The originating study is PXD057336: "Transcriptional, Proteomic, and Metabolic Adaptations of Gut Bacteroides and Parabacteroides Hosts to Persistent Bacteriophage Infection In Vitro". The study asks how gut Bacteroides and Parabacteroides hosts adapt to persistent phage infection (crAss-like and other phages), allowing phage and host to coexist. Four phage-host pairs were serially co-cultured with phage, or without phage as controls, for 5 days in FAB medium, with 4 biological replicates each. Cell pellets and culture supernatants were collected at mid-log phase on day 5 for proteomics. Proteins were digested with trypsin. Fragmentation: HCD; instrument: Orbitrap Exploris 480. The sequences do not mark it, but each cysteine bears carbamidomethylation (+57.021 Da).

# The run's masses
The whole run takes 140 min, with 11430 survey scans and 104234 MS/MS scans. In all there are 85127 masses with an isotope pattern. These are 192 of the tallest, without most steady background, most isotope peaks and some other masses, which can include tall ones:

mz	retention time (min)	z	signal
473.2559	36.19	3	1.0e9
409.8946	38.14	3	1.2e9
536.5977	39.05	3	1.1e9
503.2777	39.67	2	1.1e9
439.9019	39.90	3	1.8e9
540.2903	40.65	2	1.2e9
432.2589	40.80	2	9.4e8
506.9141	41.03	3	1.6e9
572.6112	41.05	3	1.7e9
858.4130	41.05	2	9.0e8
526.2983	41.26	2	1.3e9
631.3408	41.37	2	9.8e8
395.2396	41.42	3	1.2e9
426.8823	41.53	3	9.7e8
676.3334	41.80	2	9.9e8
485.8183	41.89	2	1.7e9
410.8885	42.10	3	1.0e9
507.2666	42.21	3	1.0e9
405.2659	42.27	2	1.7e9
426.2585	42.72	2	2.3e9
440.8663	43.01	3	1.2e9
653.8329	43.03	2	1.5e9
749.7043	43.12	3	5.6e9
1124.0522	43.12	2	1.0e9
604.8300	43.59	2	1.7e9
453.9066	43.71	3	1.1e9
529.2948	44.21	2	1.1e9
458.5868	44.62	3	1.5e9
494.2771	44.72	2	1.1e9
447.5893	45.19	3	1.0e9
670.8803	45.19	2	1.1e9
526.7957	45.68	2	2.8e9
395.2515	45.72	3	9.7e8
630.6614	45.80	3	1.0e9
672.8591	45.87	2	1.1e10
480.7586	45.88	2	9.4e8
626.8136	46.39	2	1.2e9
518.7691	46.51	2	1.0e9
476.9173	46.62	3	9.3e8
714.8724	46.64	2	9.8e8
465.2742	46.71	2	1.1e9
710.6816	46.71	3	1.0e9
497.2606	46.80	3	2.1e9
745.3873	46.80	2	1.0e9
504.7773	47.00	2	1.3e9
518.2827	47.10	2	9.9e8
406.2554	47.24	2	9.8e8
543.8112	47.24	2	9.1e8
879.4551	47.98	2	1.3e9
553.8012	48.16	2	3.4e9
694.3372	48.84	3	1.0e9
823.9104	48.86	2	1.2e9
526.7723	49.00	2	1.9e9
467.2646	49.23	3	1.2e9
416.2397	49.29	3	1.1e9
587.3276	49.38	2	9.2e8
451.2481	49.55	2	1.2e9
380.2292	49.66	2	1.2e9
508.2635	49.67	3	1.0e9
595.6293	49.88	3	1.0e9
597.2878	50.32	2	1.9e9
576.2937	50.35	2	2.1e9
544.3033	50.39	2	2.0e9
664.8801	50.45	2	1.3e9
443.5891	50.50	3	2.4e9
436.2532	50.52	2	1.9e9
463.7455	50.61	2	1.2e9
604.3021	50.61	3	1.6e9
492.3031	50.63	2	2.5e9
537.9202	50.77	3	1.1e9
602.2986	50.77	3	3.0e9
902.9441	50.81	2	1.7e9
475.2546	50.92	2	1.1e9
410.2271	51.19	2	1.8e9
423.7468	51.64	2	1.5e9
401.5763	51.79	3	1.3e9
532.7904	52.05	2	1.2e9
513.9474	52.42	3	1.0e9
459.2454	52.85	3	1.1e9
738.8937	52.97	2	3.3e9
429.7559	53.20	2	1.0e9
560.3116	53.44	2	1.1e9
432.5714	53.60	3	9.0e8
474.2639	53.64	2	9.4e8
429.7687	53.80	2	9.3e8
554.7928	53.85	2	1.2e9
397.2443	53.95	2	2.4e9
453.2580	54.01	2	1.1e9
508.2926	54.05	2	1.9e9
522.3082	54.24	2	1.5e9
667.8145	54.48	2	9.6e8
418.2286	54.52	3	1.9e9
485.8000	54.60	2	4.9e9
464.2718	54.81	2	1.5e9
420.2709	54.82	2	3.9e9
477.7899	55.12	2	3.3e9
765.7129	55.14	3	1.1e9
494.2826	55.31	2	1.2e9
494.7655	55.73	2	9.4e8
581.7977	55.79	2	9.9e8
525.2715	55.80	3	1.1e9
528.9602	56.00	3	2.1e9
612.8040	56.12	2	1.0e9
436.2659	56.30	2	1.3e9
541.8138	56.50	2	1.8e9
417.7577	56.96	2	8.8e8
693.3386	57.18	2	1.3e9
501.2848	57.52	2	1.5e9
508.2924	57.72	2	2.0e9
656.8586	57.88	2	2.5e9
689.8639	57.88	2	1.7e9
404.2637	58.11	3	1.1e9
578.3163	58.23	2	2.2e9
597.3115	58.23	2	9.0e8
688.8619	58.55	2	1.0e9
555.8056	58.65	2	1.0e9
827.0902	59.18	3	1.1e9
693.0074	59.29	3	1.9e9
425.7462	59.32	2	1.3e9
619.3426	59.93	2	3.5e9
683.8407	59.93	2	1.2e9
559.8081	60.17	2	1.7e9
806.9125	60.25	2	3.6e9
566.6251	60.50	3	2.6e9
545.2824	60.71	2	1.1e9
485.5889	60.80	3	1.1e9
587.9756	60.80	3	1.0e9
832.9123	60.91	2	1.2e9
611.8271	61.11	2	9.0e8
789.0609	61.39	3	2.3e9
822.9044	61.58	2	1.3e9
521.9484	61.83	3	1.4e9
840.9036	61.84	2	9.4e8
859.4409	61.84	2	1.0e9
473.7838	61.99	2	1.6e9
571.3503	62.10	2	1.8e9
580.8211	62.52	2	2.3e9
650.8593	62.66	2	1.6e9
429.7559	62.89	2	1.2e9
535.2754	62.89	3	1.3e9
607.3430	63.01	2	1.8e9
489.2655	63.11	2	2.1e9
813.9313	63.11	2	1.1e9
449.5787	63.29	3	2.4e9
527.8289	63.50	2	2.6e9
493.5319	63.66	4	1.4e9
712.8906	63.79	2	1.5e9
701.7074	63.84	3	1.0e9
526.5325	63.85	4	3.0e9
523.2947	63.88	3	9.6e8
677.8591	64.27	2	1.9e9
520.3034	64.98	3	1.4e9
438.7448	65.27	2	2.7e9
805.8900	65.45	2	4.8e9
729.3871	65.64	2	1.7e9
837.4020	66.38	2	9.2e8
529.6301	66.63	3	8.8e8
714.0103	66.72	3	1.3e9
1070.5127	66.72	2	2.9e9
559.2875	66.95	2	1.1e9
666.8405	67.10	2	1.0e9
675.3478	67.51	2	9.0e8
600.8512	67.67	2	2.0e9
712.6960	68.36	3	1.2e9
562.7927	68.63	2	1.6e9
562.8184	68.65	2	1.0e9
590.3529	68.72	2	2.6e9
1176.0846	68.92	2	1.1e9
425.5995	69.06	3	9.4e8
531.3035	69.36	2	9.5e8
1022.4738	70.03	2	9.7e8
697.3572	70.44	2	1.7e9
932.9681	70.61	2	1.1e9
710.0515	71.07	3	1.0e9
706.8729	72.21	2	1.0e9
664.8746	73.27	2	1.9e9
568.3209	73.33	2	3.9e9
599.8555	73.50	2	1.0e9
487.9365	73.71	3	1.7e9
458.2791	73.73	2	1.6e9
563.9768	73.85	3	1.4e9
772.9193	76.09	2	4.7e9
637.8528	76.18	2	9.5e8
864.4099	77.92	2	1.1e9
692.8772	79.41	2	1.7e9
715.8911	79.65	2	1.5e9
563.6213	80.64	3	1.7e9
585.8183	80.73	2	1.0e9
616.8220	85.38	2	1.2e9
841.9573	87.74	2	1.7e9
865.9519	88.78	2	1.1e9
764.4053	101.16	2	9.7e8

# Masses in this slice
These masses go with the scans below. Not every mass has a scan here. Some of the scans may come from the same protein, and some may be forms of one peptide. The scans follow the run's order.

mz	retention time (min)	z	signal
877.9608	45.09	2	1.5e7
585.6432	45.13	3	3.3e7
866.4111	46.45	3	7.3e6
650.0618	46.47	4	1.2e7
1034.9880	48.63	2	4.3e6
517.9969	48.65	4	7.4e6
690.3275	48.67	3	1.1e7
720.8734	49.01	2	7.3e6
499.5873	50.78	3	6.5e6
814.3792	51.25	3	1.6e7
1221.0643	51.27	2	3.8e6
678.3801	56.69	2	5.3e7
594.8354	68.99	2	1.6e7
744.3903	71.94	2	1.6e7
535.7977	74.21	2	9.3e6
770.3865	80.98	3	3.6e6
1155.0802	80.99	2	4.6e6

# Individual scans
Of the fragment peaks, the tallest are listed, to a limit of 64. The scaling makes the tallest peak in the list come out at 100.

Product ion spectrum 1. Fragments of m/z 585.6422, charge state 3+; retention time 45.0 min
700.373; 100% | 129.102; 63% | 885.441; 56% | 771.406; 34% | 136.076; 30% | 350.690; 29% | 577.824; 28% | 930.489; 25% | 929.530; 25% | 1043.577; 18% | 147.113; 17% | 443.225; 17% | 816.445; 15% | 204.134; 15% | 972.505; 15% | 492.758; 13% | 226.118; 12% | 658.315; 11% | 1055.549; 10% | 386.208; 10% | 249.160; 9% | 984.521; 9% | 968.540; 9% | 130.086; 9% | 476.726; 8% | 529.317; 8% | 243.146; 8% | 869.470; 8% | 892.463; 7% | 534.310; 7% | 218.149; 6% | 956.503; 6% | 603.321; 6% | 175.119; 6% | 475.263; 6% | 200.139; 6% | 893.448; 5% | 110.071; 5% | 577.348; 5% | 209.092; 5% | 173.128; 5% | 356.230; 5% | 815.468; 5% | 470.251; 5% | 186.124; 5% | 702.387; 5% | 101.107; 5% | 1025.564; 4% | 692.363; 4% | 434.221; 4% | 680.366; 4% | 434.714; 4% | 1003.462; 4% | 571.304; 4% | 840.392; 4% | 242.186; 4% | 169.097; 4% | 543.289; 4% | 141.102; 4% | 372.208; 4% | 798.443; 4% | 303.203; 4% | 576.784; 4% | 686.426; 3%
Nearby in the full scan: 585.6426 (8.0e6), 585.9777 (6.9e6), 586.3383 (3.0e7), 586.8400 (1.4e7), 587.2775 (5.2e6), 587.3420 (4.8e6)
Candidate: TGRVEDLNVAPQQTAR [firm, 99%]
What each peak is: 700.373 y6+, 885.441 b8+, 771.406 b7+, 350.690 y6++, 443.225 b8++, 492.758 b9++, 226.118 PQ internal, 658.315 b6+, 1055.549 b10+, 386.208 b7++, 984.521 b9+, 603.321 y5+, 175.119 y1+, 475.263 y4+, 434.221 b8-H2O++, 434.714 b8-NH3++, 169.097 AP internal, 543.289 b5+, 141.102 AP-CO internal
Looks chimeric with: KLDEAIQAVGK [z=2] - 147.113 y1+, 204.134 y2+, 242.186 b2+, 303.203 y3+, 815.468 y8+, 869.470 b8+, 930.489 y9+, 968.540 b9+, 1025.564 b10+, 1043.577 y10+

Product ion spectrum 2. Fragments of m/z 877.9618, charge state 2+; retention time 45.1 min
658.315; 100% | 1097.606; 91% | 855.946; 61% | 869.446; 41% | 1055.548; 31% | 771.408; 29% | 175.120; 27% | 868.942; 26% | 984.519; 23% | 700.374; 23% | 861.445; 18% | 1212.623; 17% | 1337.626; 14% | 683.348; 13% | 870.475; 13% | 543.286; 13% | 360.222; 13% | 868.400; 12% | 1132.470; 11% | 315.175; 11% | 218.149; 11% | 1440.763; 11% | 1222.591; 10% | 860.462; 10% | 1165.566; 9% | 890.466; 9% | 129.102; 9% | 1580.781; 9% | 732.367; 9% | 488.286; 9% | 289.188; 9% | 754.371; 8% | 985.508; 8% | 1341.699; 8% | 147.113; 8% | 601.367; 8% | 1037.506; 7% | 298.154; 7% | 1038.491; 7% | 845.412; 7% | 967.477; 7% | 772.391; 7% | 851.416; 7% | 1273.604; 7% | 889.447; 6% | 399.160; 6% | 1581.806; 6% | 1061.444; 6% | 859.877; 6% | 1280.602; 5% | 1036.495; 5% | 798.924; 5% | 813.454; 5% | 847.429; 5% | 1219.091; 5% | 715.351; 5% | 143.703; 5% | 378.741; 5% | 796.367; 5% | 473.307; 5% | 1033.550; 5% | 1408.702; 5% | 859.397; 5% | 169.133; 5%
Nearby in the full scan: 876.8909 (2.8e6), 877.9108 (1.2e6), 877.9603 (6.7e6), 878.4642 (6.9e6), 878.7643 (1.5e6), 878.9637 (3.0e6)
The same neutral mass as scan 1, at another charge and at about the same time. The peaks in common include that scan's b5+, b6+, b7+, b9+, b10+, y1+ and y6+.
Candidate: TGRVEDLNVAPQQTAR [firm, 99%]
What each peak is: 658.315 b6+, 1097.606 y10+, 869.446 precursor-NH3++, 1055.548 b10+, 771.408 b7+, 175.120 y1+, 868.942 precursor-H2O++, 984.519 b9+, 700.374 y6+, 1212.623 y11+, 683.348 y6-NH3+, 870.475 y8+, 543.286 b5+, 868.400 b8-NH3+, 315.175 b3+, 1440.763 y13+, 1580.781 b15+, 754.371 b7-NH3+, 1341.699 y12+, 298.154 b3-NH3+, 967.477 b9-NH3+, 798.924 y14++, 1408.702 b13+
Looks chimeric with: GSSGGANGGAM(ox)TDAEIAAAK [z=2] - 147.113 y1+, 218.149 y2+, 289.188 y3+, 360.222 y4+, 473.307 y5+, 1036.495 y10+

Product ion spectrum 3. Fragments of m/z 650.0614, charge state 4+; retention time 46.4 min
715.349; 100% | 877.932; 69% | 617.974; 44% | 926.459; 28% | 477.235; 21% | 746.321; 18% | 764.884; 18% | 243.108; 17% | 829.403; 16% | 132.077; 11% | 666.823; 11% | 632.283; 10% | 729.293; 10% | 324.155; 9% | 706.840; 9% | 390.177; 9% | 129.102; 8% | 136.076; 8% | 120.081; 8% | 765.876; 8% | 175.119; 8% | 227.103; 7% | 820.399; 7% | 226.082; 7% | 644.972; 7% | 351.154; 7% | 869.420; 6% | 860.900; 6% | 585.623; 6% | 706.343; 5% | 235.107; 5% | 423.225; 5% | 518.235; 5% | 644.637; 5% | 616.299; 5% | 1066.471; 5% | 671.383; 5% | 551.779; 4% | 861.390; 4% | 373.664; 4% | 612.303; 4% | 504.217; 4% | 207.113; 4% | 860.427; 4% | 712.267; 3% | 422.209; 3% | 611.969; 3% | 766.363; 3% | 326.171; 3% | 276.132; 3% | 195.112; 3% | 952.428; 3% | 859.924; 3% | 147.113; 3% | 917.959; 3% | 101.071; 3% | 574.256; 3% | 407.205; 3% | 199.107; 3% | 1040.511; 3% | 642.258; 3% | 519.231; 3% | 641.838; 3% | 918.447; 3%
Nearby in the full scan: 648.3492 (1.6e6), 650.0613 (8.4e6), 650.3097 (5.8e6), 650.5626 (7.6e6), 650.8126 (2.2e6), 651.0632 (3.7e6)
Candidate: NQFQNNPPEVPTENNHVGSYRR [firm, 99%]
What each peak is: 715.349 y12++, 877.932 y15++, 617.974 y16+++, 926.459 y16++, 477.235 y12+++, 746.321 b6+, 764.884 y13++, 243.108 b2+, 829.403 y14++, 666.823 y11++, 632.283 b5+, 729.293 b6-NH3+, 324.155 PPE internal, 706.840 y12-NH3++, 390.177 b3+, 136.076 immonium Y, 120.081 immonium F, 175.119 y1+, 227.103 PE internal, 820.399 y14-H2O++, 226.082 b2-NH3+, 869.420 y15-NH3++, 585.623 y15+++, 706.343 y12-H2O++, 423.225 PPEV internal, 518.235 b4+, 616.299 y10++, 551.779 y9++, 504.217 FQNN internal, 326.171 PEV internal, 276.132 QF internal, 195.112 PP internal, 101.071 immonium Q, 407.205 SYR internal, 199.107 PT internal

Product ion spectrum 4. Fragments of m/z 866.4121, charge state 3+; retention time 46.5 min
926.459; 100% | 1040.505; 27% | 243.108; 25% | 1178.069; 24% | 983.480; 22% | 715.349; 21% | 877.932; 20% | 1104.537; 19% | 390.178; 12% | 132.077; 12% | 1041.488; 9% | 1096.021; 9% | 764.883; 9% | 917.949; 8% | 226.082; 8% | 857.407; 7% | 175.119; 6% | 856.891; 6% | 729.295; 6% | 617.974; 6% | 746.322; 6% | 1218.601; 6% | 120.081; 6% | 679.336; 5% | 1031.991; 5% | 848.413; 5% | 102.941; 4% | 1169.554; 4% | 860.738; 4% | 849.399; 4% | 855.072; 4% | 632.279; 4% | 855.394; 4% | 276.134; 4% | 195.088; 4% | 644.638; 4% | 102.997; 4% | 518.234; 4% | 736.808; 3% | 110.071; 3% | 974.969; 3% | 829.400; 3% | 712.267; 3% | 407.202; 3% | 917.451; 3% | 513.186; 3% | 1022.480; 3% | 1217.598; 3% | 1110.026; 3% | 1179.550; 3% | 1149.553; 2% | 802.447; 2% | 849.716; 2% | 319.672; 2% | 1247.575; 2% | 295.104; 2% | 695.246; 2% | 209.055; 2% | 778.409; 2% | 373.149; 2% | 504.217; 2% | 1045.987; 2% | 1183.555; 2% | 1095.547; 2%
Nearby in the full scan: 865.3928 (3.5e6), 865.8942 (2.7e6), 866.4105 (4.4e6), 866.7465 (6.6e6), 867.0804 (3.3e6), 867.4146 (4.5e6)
Same neutral mass as scan 3, in a different charge state and at about the same time. The peaks in common include that scan's b5+, b6+, y1+, y12++, y13++, y14++, y15++ and y16++.
Candidate: NQFQNNPPEVPTENNHVGSYRR [firm, 99%]
What each peak is: 926.459 y16++, 1040.505 y18++, 243.108 b2+, 1178.069 y20++, 983.480 y17++, 715.349 y12++, 877.932 y15++, 1104.537 y19++, 390.178 b3+, 1096.021 y19-NH3++, 764.883 y13++, 917.949 y16-NH3++, 226.082 b2-NH3+, 175.119 y1+, 729.295 b6-NH3+, 746.322 b6+, 120.081 immonium F, 1031.991 y18-NH3++, 1169.554 y20-NH3++, 860.738 precursor-NH3+++, 632.279 b5+, 276.134 QF internal, 518.234 b4+, 110.071 immonium H, 974.969 y17-NH3++, 829.400 y14++, 407.202 SYR internal, 917.451 y16-H2O++, 319.672 y5++, 1247.575 b11-H2O+, 373.149 b3-NH3+, 504.217 FQNN internal

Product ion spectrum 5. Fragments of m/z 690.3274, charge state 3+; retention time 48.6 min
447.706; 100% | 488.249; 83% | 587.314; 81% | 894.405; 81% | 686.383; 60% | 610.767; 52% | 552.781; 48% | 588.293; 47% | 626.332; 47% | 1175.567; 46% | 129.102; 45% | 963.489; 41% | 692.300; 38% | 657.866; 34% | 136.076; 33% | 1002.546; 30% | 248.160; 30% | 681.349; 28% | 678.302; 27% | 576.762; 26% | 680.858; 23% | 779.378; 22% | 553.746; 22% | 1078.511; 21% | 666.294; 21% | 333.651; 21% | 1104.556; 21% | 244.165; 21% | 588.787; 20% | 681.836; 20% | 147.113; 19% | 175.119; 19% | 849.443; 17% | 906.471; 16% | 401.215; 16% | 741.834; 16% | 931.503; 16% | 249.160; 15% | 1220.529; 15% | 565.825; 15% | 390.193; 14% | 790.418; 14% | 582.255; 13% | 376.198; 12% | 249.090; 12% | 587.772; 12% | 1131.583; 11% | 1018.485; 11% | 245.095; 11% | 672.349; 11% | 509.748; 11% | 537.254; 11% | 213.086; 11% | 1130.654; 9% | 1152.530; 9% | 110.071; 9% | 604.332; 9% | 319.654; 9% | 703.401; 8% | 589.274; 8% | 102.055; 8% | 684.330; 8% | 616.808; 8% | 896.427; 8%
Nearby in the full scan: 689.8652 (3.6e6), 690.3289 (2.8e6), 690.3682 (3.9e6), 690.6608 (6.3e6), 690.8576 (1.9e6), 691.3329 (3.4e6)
Candidate: GADRHEIDPDGGYVVSPER [firm, 99%]
What each peak is: 447.706 b8++, 488.249 y4+, 587.314 y5+, 894.405 b8+, 686.383 y6+, 610.767 b12++, 588.293 y11++, 1175.567 y11+, 963.489 y9+, 692.300 b13++, 136.076 immonium Y, 779.378 b7+, 553.746 b10++, 1078.511 y10+, 666.294 b6+, 333.651 b6++, 175.119 y1+, 849.443 y7+, 906.471 y8+, 401.215 y3+, 741.834 b14++, 1220.529 b12+, 390.193 b7++, 582.255 b11++, 537.254 b5+, 213.086 DP internal, 110.071 immonium H, 102.055 immonium E, 684.330 precursor-H2O+++
Looks chimeric with: M(ox)TKADIVNEITK [z=2] - 147.113 y1+, 248.160 y2+, 249.090 b2+, 604.332 y5+, 703.401 y6+, 931.503 y8+, 1002.546 y9+, 1018.485 b9+

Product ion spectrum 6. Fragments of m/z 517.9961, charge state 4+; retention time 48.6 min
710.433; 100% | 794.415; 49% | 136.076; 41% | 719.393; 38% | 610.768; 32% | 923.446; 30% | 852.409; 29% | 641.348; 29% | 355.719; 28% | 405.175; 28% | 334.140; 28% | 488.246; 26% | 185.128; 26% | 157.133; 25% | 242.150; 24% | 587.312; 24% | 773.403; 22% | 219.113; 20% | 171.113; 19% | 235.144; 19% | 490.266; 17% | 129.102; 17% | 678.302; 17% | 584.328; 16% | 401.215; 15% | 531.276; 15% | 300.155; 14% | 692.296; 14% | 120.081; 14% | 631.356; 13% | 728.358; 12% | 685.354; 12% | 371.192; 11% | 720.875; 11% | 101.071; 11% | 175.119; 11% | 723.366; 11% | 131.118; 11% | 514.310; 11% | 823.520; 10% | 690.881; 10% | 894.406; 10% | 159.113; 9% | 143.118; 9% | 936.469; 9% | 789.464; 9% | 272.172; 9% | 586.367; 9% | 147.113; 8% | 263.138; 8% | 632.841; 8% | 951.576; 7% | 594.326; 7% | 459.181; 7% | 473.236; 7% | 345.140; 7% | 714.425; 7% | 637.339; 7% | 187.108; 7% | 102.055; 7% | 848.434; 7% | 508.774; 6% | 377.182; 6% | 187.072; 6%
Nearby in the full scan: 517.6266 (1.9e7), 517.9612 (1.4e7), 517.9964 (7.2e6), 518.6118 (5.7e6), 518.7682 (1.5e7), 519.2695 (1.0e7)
The same neutral mass as scan 5, at another charge and at about the same time. Recurring here: that scan's b8+, b12++, b13++, y1+, y3+, y4+ and y5+.
Candidate: GADRHEIDPDGGYVVSPER [good, 90%]
What each peak is: 136.076 immonium Y, 610.768 b12++, 488.246 y4+, 587.312 y5+, 401.215 y3+, 692.296 b13++, 101.071 a2+, 175.119 y1+, 894.406 b8+, 102.055 immonium E
Looks chimeric with: LGVNSEQIPVNKPR [z=3] - 171.113 b2+, 272.172 y2+, 514.310 y4+, 710.433 y6+, 728.358 b7+, 823.520 y7+, 951.576 y8+

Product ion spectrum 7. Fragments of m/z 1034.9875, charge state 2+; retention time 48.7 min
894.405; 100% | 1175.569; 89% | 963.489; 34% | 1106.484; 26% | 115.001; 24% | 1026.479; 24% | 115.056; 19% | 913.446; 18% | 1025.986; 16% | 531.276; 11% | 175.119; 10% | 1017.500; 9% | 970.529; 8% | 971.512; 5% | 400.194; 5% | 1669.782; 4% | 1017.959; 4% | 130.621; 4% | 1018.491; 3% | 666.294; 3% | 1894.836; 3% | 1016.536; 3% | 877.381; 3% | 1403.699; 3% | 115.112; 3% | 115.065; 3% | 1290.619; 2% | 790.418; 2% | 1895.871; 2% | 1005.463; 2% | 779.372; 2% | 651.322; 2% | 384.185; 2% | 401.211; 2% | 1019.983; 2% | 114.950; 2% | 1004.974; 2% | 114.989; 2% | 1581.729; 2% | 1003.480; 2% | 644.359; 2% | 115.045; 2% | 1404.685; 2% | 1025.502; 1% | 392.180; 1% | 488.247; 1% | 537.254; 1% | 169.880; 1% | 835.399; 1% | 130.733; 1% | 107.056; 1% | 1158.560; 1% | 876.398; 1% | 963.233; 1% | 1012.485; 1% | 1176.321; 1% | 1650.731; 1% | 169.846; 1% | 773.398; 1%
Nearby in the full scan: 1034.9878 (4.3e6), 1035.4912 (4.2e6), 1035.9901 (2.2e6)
The same neutral mass as scan 5, in a different charge state and at about the same time. Recurring here: that scan's b6+, b7+, b8+, y1+, y3+, y4+, y9+ and y11+.
Candidate: GADRHEIDPDGGYVVSPER [firm, 99%]
What each peak is: 894.405 b8+, 1175.569 y11+, 963.489 y9+, 1106.484 b10+, 1026.479 precursor-NH3++, 913.446 y16++, 1025.986 precursor-H2O++, 175.119 y1+, 400.194 b4+, 1669.782 y15+, 666.294 b6+, 877.381 b8-NH3+, 779.372 b7+, 384.185 y3-NH3+, 401.211 y3+, 1581.729 b15+, 488.247 y4+, 537.254 b5+, 835.399 y15++, 876.398 b8-H2O+

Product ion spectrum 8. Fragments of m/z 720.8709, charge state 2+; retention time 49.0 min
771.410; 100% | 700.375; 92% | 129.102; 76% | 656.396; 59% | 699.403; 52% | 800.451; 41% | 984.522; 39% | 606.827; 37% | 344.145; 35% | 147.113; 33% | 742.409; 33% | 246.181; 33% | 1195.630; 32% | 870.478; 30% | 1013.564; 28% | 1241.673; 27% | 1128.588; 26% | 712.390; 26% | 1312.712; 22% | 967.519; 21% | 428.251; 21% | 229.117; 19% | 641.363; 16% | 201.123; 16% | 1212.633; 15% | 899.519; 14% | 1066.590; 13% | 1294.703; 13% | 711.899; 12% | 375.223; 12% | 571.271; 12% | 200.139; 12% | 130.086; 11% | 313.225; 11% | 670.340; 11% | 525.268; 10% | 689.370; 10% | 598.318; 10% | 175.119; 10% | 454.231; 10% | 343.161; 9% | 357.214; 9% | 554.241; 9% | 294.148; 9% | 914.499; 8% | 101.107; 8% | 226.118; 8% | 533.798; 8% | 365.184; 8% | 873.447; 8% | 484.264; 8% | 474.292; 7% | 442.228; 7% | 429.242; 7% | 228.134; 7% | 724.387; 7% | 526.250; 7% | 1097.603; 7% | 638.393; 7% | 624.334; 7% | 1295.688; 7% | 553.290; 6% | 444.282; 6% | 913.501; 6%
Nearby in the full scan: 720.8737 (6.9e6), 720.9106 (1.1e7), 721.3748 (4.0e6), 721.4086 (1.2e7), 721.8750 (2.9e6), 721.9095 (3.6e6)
Relative to scan 1, the neutral mass is about 314.18 Da lighter. Shared peaks include that scan's y1+ and y6+. Shifted by that mass: that scan's b5+ to 229.117 (b2+ here), b6+ to 344.145 (b3+ here), b8+ to 571.271 (b5+ here), b9+ to 670.340 (b6+ here).
Candidate: VEDLNVAPQQTAR [good, 90%]
What each peak is: 771.410 y7+, 700.375 y6+, 984.522 y9+, 344.145 b3+, 870.478 y8+, 229.117 b2+, 201.123 a2+, 1212.633 y11+, 571.271 b5+, 670.340 b6+, 175.119 y1+, 343.161 DLN internal, 554.241 b5-NH3+, 442.228 DLNV internal, 1097.603 y10+
Looks chimeric with: KALDNVTPQVEVK [z=2] - 147.113 y1+, 200.139 b2+, 246.181 y2+, 313.225 b3+, 375.223 y3+, 428.251 b4+, 474.292 y4+, 641.363 b6+, 699.403 y6+, 742.409 b7+, 800.451 y7+, 899.519 y8+, 967.519 b9+, 1013.564 y9+, 1066.590 b10+, 1128.588 y10+, 1195.630 b11+, 1241.673 y11+, 1294.703 b12+, 1312.712 y12+

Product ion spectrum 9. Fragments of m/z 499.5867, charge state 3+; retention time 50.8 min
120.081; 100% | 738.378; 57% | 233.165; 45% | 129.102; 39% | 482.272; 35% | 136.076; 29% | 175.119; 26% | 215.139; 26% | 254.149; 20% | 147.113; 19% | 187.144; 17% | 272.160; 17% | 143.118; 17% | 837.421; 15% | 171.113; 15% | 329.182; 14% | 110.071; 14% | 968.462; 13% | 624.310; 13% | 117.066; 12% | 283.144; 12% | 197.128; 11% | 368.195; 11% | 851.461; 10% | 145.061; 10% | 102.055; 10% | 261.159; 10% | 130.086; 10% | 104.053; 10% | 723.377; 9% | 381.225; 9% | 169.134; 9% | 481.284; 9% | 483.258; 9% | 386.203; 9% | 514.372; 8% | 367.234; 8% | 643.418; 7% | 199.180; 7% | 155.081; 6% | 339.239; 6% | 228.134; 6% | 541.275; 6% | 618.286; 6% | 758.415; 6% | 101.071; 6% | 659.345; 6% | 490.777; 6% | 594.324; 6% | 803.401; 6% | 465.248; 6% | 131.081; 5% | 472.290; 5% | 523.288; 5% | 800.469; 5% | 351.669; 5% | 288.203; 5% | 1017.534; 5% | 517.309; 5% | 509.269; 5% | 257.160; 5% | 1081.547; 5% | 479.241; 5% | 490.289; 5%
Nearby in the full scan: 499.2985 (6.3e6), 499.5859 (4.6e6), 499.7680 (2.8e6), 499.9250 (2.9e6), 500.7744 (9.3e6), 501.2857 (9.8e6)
Candidate: GSGTILMNVENPHK [firm, 99%]
What each peak is: 129.102 y1-H2O+, 147.113 y1+, 837.421 y7+, 110.071 immonium H, 968.462 y8+, 624.310 y5+, 117.066 a2+, 145.061 b2+, 102.055 immonium E, 130.086 y1-NH3+, 104.053 immonium M, 723.377 y6+, 381.225 y3+, 541.275 y9++, 1081.547 y9+

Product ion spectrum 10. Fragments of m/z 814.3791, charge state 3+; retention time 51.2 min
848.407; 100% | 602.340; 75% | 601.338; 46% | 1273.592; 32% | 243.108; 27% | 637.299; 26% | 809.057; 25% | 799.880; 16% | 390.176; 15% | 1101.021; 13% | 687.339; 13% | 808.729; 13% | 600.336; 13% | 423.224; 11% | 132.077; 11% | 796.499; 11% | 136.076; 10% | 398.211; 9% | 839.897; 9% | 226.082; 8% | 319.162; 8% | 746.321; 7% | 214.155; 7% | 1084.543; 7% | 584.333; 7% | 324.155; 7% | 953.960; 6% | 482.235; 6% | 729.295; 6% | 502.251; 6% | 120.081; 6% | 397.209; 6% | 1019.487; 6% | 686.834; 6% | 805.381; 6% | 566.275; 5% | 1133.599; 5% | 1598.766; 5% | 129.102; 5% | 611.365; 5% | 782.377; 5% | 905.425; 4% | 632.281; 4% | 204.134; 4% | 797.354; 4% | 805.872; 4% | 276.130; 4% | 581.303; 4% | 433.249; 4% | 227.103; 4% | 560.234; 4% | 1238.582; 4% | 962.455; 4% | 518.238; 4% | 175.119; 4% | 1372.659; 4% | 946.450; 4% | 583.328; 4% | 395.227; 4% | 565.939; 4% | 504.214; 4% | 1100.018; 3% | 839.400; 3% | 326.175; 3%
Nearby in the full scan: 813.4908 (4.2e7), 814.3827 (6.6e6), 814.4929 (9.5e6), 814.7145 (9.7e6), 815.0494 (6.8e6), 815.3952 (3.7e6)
Compared with scan 4, this peptide measures about 156.10 Da lighter. Recurring here: that scan's b2+, b3+, b4+, b5+, b6+ and y1+. Shifted by that mass, divided by the ion's charge: scan 4's y12++ to 637.299 (y11++ here), y13++ to 686.834 (y12++ here), y15++ to 799.880 (y14++ here), y16++ to 848.407 (y15++ here), y17++ to 905.425 (y16++ here).
Candidate: NQFQNNPPEVPTENNHVGSYR [firm, 99%]
What each peak is: 848.407 y15++, 1273.592 y11+, 243.108 b2+, 637.299 y11++, 799.880 y14++, 390.176 b3+, 423.224 PPEV internal, 136.076 immonium Y, 839.897 y15-NH3++, 226.082 b2-NH3+, 746.321 b6+, 324.155 PPE internal, 482.235 y4+, 729.295 b6-NH3+, 120.081 immonium F, 686.834 y12++, 1598.766 y14+, 905.425 y16++, 632.281 b5+, 581.303 y5+, 227.103 PE internal, 962.455 y17++, 518.238 b4+, 175.119 y1+, 1372.659 y12+, 946.450 y8+, 1100.018 y19++, 839.400 y15-H2O++

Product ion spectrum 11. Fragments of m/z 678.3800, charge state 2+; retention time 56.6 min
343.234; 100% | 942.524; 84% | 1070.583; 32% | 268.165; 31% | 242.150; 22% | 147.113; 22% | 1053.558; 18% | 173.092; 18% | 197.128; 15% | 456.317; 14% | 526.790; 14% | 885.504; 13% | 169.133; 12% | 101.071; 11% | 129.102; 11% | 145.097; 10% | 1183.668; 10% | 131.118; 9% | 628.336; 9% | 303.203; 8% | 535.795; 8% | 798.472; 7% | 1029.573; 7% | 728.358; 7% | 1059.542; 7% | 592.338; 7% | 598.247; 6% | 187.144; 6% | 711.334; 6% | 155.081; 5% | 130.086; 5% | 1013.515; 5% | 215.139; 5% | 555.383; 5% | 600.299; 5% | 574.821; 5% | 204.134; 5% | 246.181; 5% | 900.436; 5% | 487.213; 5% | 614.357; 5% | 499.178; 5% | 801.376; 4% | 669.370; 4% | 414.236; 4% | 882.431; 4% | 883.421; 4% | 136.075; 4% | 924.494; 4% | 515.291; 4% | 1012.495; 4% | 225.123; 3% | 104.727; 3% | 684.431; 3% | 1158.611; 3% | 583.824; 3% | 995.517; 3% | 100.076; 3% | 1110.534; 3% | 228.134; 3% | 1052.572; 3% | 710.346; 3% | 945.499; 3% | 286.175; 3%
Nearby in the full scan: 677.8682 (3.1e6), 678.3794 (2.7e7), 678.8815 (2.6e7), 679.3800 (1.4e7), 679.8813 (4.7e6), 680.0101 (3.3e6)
Candidate: ATLQGSNEVIPVK [firm, 99%]
What each peak is: 343.234 y3+, 942.524 y9+, 1070.583 y10+, 268.165 b3-H2O+, 242.150 LQ internal, 147.113 y1+, 1053.558 y10-NH3+, 173.092 b2+, 197.128 PV internal, 456.317 y4+, 526.790 y10-H2O++, 885.504 y8+, 169.133 PV-CO internal, 101.071 immonium Q, 129.102 y1-H2O+, 145.097 a2+, 1183.668 y11+, 535.795 y10++, 798.472 y7+, 592.338 y11++, 187.144 TL-CO internal, 155.081 b2-H2O+, 130.086 y1-NH3+, 215.139 TL internal, 555.383 y5+, 246.181 y2+, 900.436 b9+, 801.376 b8+, 669.370 precursor-H2O++, 414.236 b4+, 882.431 b9-H2O+, 883.421 b9-NH3+, 684.431 y6+, 583.824 y11-NH3++, 995.517 b10-H2O+, 1052.572 y10-H2O+, 286.175 b3+

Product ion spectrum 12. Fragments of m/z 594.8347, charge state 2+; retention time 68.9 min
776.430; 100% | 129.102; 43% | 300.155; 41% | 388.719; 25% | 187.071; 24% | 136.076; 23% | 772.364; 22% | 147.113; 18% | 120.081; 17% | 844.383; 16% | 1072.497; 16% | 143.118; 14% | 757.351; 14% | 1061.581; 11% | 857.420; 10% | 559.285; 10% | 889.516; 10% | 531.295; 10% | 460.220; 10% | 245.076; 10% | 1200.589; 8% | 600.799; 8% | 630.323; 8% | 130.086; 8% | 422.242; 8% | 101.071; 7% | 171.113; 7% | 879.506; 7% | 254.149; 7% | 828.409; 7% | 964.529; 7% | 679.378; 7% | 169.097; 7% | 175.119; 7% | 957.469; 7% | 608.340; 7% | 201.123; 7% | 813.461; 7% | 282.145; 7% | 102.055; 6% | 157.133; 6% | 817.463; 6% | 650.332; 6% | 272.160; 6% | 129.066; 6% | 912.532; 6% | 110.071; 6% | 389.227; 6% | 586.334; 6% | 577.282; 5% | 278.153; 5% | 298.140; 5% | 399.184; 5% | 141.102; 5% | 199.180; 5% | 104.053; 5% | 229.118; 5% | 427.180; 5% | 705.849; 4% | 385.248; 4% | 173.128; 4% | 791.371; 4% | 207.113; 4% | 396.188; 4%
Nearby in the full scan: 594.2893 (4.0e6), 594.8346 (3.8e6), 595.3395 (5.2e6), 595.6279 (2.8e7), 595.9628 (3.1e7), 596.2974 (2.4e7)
Candidate: EGLLPAGYAVAK [firm, 99%]
What each peak is: 776.430 y8+, 129.102 y1-H2O+, 300.155 b3+, 388.719 y8++, 187.071 b2+, 136.076 immonium Y, 147.113 y1+, 143.118 GL-CO internal, 559.285 PAGYAV internal, 889.516 y9+, 460.220 PAGYA internal, 130.086 y1-NH3+, 171.113 GL internal, 679.378 y7+, 169.097 PA internal, 608.340 y6+, 201.123 y2-NH3+, 282.145 b3-H2O+, 102.055 a1+, 272.160 a3+, 141.102 PA-CO internal
Looks chimeric with: AGIDEVKDLSYGDFQK [z=3] - 129.066 b2+, 422.242 y3+, 757.351 y6+, 828.409 b8+, 844.383 y7+, 957.469 y8+, 1072.497 y9+, 1200.589 y10+

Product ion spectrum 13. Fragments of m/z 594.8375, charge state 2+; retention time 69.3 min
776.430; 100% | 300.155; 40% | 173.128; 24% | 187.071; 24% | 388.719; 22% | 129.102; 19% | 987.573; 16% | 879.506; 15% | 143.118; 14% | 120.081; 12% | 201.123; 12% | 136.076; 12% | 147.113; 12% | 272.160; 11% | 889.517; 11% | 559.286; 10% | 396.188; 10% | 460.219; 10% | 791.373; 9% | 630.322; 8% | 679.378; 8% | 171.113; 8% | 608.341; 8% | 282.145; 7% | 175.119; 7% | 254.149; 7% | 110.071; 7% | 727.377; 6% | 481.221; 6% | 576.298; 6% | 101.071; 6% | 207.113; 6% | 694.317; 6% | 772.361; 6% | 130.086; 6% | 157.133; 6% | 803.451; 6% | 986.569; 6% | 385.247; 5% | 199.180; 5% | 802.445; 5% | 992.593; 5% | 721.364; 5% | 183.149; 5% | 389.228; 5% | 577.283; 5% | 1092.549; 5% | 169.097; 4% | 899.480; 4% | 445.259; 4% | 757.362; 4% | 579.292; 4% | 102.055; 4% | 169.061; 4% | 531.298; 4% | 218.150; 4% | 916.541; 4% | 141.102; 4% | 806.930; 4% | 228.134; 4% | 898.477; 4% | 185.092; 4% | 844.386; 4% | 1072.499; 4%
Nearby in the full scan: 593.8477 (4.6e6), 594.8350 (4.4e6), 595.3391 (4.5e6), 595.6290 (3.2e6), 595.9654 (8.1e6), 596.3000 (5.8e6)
Same precursor as scan 12 and at about the same time. The peaks in common include scan 12's b2+, b3+, y1+, y6+, y7+, y8+, y8++ and y9+.
Candidate: EGLLPAGYAVAK [firm, 99%]
What each peak is: 776.430 y8+, 300.155 b3+, 187.071 b2+, 388.719 y8++, 129.102 y1-H2O+, 143.118 GL-CO internal, 201.123 y2-NH3+, 136.076 immonium Y, 147.113 y1+, 272.160 a3+, 889.517 y9+, 559.286 PAGYAV internal, 460.219 PAGYA internal, 679.378 y7+, 171.113 GL internal, 608.341 y6+, 282.145 b3-H2O+, 130.086 y1-NH3+, 169.097 PA internal, 445.259 y9++, 102.055 a1+, 169.061 b2-H2O+, 218.150 y2+, 141.102 PA-CO internal

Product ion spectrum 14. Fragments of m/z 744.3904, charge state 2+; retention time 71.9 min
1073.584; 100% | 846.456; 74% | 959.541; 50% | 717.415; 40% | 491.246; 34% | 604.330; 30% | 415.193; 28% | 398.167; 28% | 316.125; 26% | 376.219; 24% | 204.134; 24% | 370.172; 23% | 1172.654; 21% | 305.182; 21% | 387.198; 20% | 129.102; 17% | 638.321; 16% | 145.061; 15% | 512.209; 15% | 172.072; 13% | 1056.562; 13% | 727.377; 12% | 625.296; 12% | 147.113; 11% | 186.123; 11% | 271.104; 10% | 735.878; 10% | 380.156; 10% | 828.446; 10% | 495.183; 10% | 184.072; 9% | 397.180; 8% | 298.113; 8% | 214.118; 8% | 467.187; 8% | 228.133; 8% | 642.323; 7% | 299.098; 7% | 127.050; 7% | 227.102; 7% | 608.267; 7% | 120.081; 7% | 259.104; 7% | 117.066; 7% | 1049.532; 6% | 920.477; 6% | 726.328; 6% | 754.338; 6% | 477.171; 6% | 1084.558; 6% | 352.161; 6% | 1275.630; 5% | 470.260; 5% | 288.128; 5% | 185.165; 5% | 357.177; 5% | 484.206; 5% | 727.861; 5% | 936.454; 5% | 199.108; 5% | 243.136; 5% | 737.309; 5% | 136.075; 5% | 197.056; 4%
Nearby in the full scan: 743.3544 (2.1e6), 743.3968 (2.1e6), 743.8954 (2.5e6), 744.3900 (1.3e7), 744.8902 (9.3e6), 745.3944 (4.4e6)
Candidate: GSGNVNLELLDATGK [firm, 99%]
What each peak is: 1073.584 y10+, 846.456 y8+, 959.541 y9+, 717.415 y7+, 491.246 y5+, 604.330 y6+, 415.193 b5+, 398.167 b5-NH3+, 316.125 b4+, 376.219 y4+, 204.134 y2+, 1172.654 y11+, 305.182 y3+, 387.198 a5+, 129.102 y1-H2O+, 145.061 b2+, 512.209 b6-NH3+, 172.072 GN internal, 1056.562 y10-NH3+, 625.296 b7-NH3+, 147.113 y1+, 186.123 y2-H2O+, 735.878 precursor-NH3++, 828.446 y8-H2O+, 184.072 b3-H2O+, 397.180 b5-H2O+, 298.113 b4-H2O+, 214.118 NV internal, 228.133 NL internal, 642.323 b7+, 299.098 b4-NH3+, 127.050 b2-H2O+, 259.104 SGN internal, 117.066 a2+, 754.338 b8-NH3+, 470.260 NLEL internal, 288.128 a4+, 357.177 NLE internal, 243.136 LE internal

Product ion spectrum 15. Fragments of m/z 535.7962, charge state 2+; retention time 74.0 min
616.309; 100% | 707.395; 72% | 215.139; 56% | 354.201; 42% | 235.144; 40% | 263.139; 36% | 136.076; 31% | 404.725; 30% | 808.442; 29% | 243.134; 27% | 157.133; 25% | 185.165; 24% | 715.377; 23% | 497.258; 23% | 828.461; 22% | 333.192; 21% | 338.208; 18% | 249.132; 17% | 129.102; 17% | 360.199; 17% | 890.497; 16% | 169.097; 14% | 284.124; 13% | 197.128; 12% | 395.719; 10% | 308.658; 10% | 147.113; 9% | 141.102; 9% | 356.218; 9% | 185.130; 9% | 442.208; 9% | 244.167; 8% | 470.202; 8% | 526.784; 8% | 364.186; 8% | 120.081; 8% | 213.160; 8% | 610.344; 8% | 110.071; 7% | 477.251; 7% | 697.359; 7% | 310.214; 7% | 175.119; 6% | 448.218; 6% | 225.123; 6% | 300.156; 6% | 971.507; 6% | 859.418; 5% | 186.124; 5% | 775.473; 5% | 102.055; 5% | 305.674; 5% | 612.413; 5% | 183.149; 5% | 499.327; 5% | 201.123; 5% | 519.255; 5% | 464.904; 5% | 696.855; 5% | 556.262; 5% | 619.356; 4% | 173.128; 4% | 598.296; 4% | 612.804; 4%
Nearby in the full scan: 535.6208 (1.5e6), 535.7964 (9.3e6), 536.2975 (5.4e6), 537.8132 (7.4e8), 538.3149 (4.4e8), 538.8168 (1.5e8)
Candidate: EIIVPADWK [firm, 99%]
What each peak is: 616.309 y5+, 215.139 a2+, 243.134 b2+, 715.377 y6+, 828.461 y7+, 333.192 y2+, 338.208 b3-H2O+, 129.102 y1-H2O+, 284.124 PAD internal, 308.658 y5++, 147.113 y1+, 356.218 b3+, 470.202 PADW internal, 697.359 y6-H2O+, 310.214 IVP internal, 448.218 y3+, 225.123 b2-H2O+, 102.055 a1+, 519.255 y4+, 598.296 y5-H2O+

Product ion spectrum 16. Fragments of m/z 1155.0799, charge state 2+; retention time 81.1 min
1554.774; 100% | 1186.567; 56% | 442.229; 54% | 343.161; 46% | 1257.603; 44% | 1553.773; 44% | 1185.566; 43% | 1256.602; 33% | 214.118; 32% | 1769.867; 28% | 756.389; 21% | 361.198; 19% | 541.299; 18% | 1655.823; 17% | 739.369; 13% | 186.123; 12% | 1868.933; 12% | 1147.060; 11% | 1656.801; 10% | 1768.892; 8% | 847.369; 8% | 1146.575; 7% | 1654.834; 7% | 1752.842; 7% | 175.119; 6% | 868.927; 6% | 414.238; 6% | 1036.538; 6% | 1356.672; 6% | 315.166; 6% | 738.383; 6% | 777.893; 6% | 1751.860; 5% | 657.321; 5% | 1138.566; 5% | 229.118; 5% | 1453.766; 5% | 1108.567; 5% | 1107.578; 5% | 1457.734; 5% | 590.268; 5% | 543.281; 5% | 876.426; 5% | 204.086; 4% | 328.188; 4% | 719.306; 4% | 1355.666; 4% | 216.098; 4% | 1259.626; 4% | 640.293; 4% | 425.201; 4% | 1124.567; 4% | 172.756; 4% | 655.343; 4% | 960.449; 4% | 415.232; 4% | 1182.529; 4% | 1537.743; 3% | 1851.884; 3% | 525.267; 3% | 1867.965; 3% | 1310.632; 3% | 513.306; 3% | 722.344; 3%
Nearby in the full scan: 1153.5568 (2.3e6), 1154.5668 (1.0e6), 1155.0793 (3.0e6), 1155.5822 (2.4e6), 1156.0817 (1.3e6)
Candidate: NVEVVNTPTVAPQIQENDWR [firm, 99%]
What each peak is: 1186.567 y9+ 13C, 442.229 b4+, 343.161 b3+, 1257.603 y10+ 13C, 1553.773 y13+, 1185.566 y9+, 1256.602 y10+, 214.118 b2+, 756.389 b7+, 361.198 y2+, 541.299 b5+, 739.369 b7-NH3+, 186.123 a2+, 847.369 y6+, 1146.575 precursor-NH3++, 1654.834 y14+, 175.119 y1+, 414.238 a4+, 1036.538 b10-NH3+, 1356.672 y11+ 13C, 315.166 a3+, 738.383 b7-H2O+, 229.118 VE internal, 1107.578 b11-NH3+, 590.268 y4+, 876.426 y15-NH3++, 328.188 VEV internal, 719.306 y5+, 1355.666 y11+, 216.098 NT internal, 425.201 b4-NH3+, 655.343 b6+, 960.449 y7+, 513.306 a5+

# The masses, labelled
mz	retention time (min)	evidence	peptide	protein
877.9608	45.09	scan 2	TGRVEDLNVAPQQTAR	Beta-galactosidase (A0A3E4KYS7)
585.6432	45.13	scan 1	TGRVEDLNVAPQQTAR	Beta-galactosidase (A0A3E4KYS7)
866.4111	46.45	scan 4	NQFQNNPPEVPTENNHVGSYRR	Beta-galactosidase (A0A3E4KYS7)
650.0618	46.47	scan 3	NQFQNNPPEVPTENNHVGSYRR	Beta-galactosidase (A0A3E4KYS7)
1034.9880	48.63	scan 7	GADRHEIDPDGGYVVSPER	Beta-galactosidase (A0A3E4KYS7)
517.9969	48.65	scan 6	GADRHEIDPDGGYVVSPER	Beta-galactosidase (A0A3E4KYS7)
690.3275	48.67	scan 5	GADRHEIDPDGGYVVSPER	Beta-galactosidase (A0A3E4KYS7)
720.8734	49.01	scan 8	VEDLNVAPQQTAR	Beta-galactosidase (A0A3E4KYS7)
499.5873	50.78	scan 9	GSGTILMNVENPHK	Beta-galactosidase (A0A3E4KYS7)
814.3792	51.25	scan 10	NQFQNNPPEVPTENNHVGSYR	Beta-galactosidase (A0A3E4KYS7)
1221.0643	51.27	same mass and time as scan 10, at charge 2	NQFQNNPPEVPTENNHVGSYR	Beta-galactosidase (A0A3E4KYS7)
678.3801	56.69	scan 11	ATLQGSNEVIPVK	Beta-galactosidase (A0A3E4KYS7)
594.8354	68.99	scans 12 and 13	EGLLPAGYAVAK	Beta-galactosidase (A0A3E4KYS7)
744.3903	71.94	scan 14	GSGNVNLELLDATGK	Beta-galactosidase (A0A3E4KYS7)
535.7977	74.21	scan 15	EIIVPADWK	Beta-galactosidase (A0A3E4KYS7)
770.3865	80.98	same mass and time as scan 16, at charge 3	NVEVVNTPTVAPQIQENDWR	Beta-galactosidase (A0A3E4KYS7)
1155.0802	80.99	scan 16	NVEVVNTPTVAPQIQENDWR	Beta-galactosidase (A0A3E4KYS7)

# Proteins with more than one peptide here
- Scans 1, 2, 3, 4, 5, 6, 7, 8, 9, 10, 11, 12, 13, 14, 15 and 16: 11 peptides of Beta-galactosidase (DWX27_15855, A0A3E4KYS7, Bacteroides intestinalis). These scans cover residues 122-152, 266-280, 289-302, 315-327, 351-369, 656-671, 697-708 and 725-744 of its 1031 residues.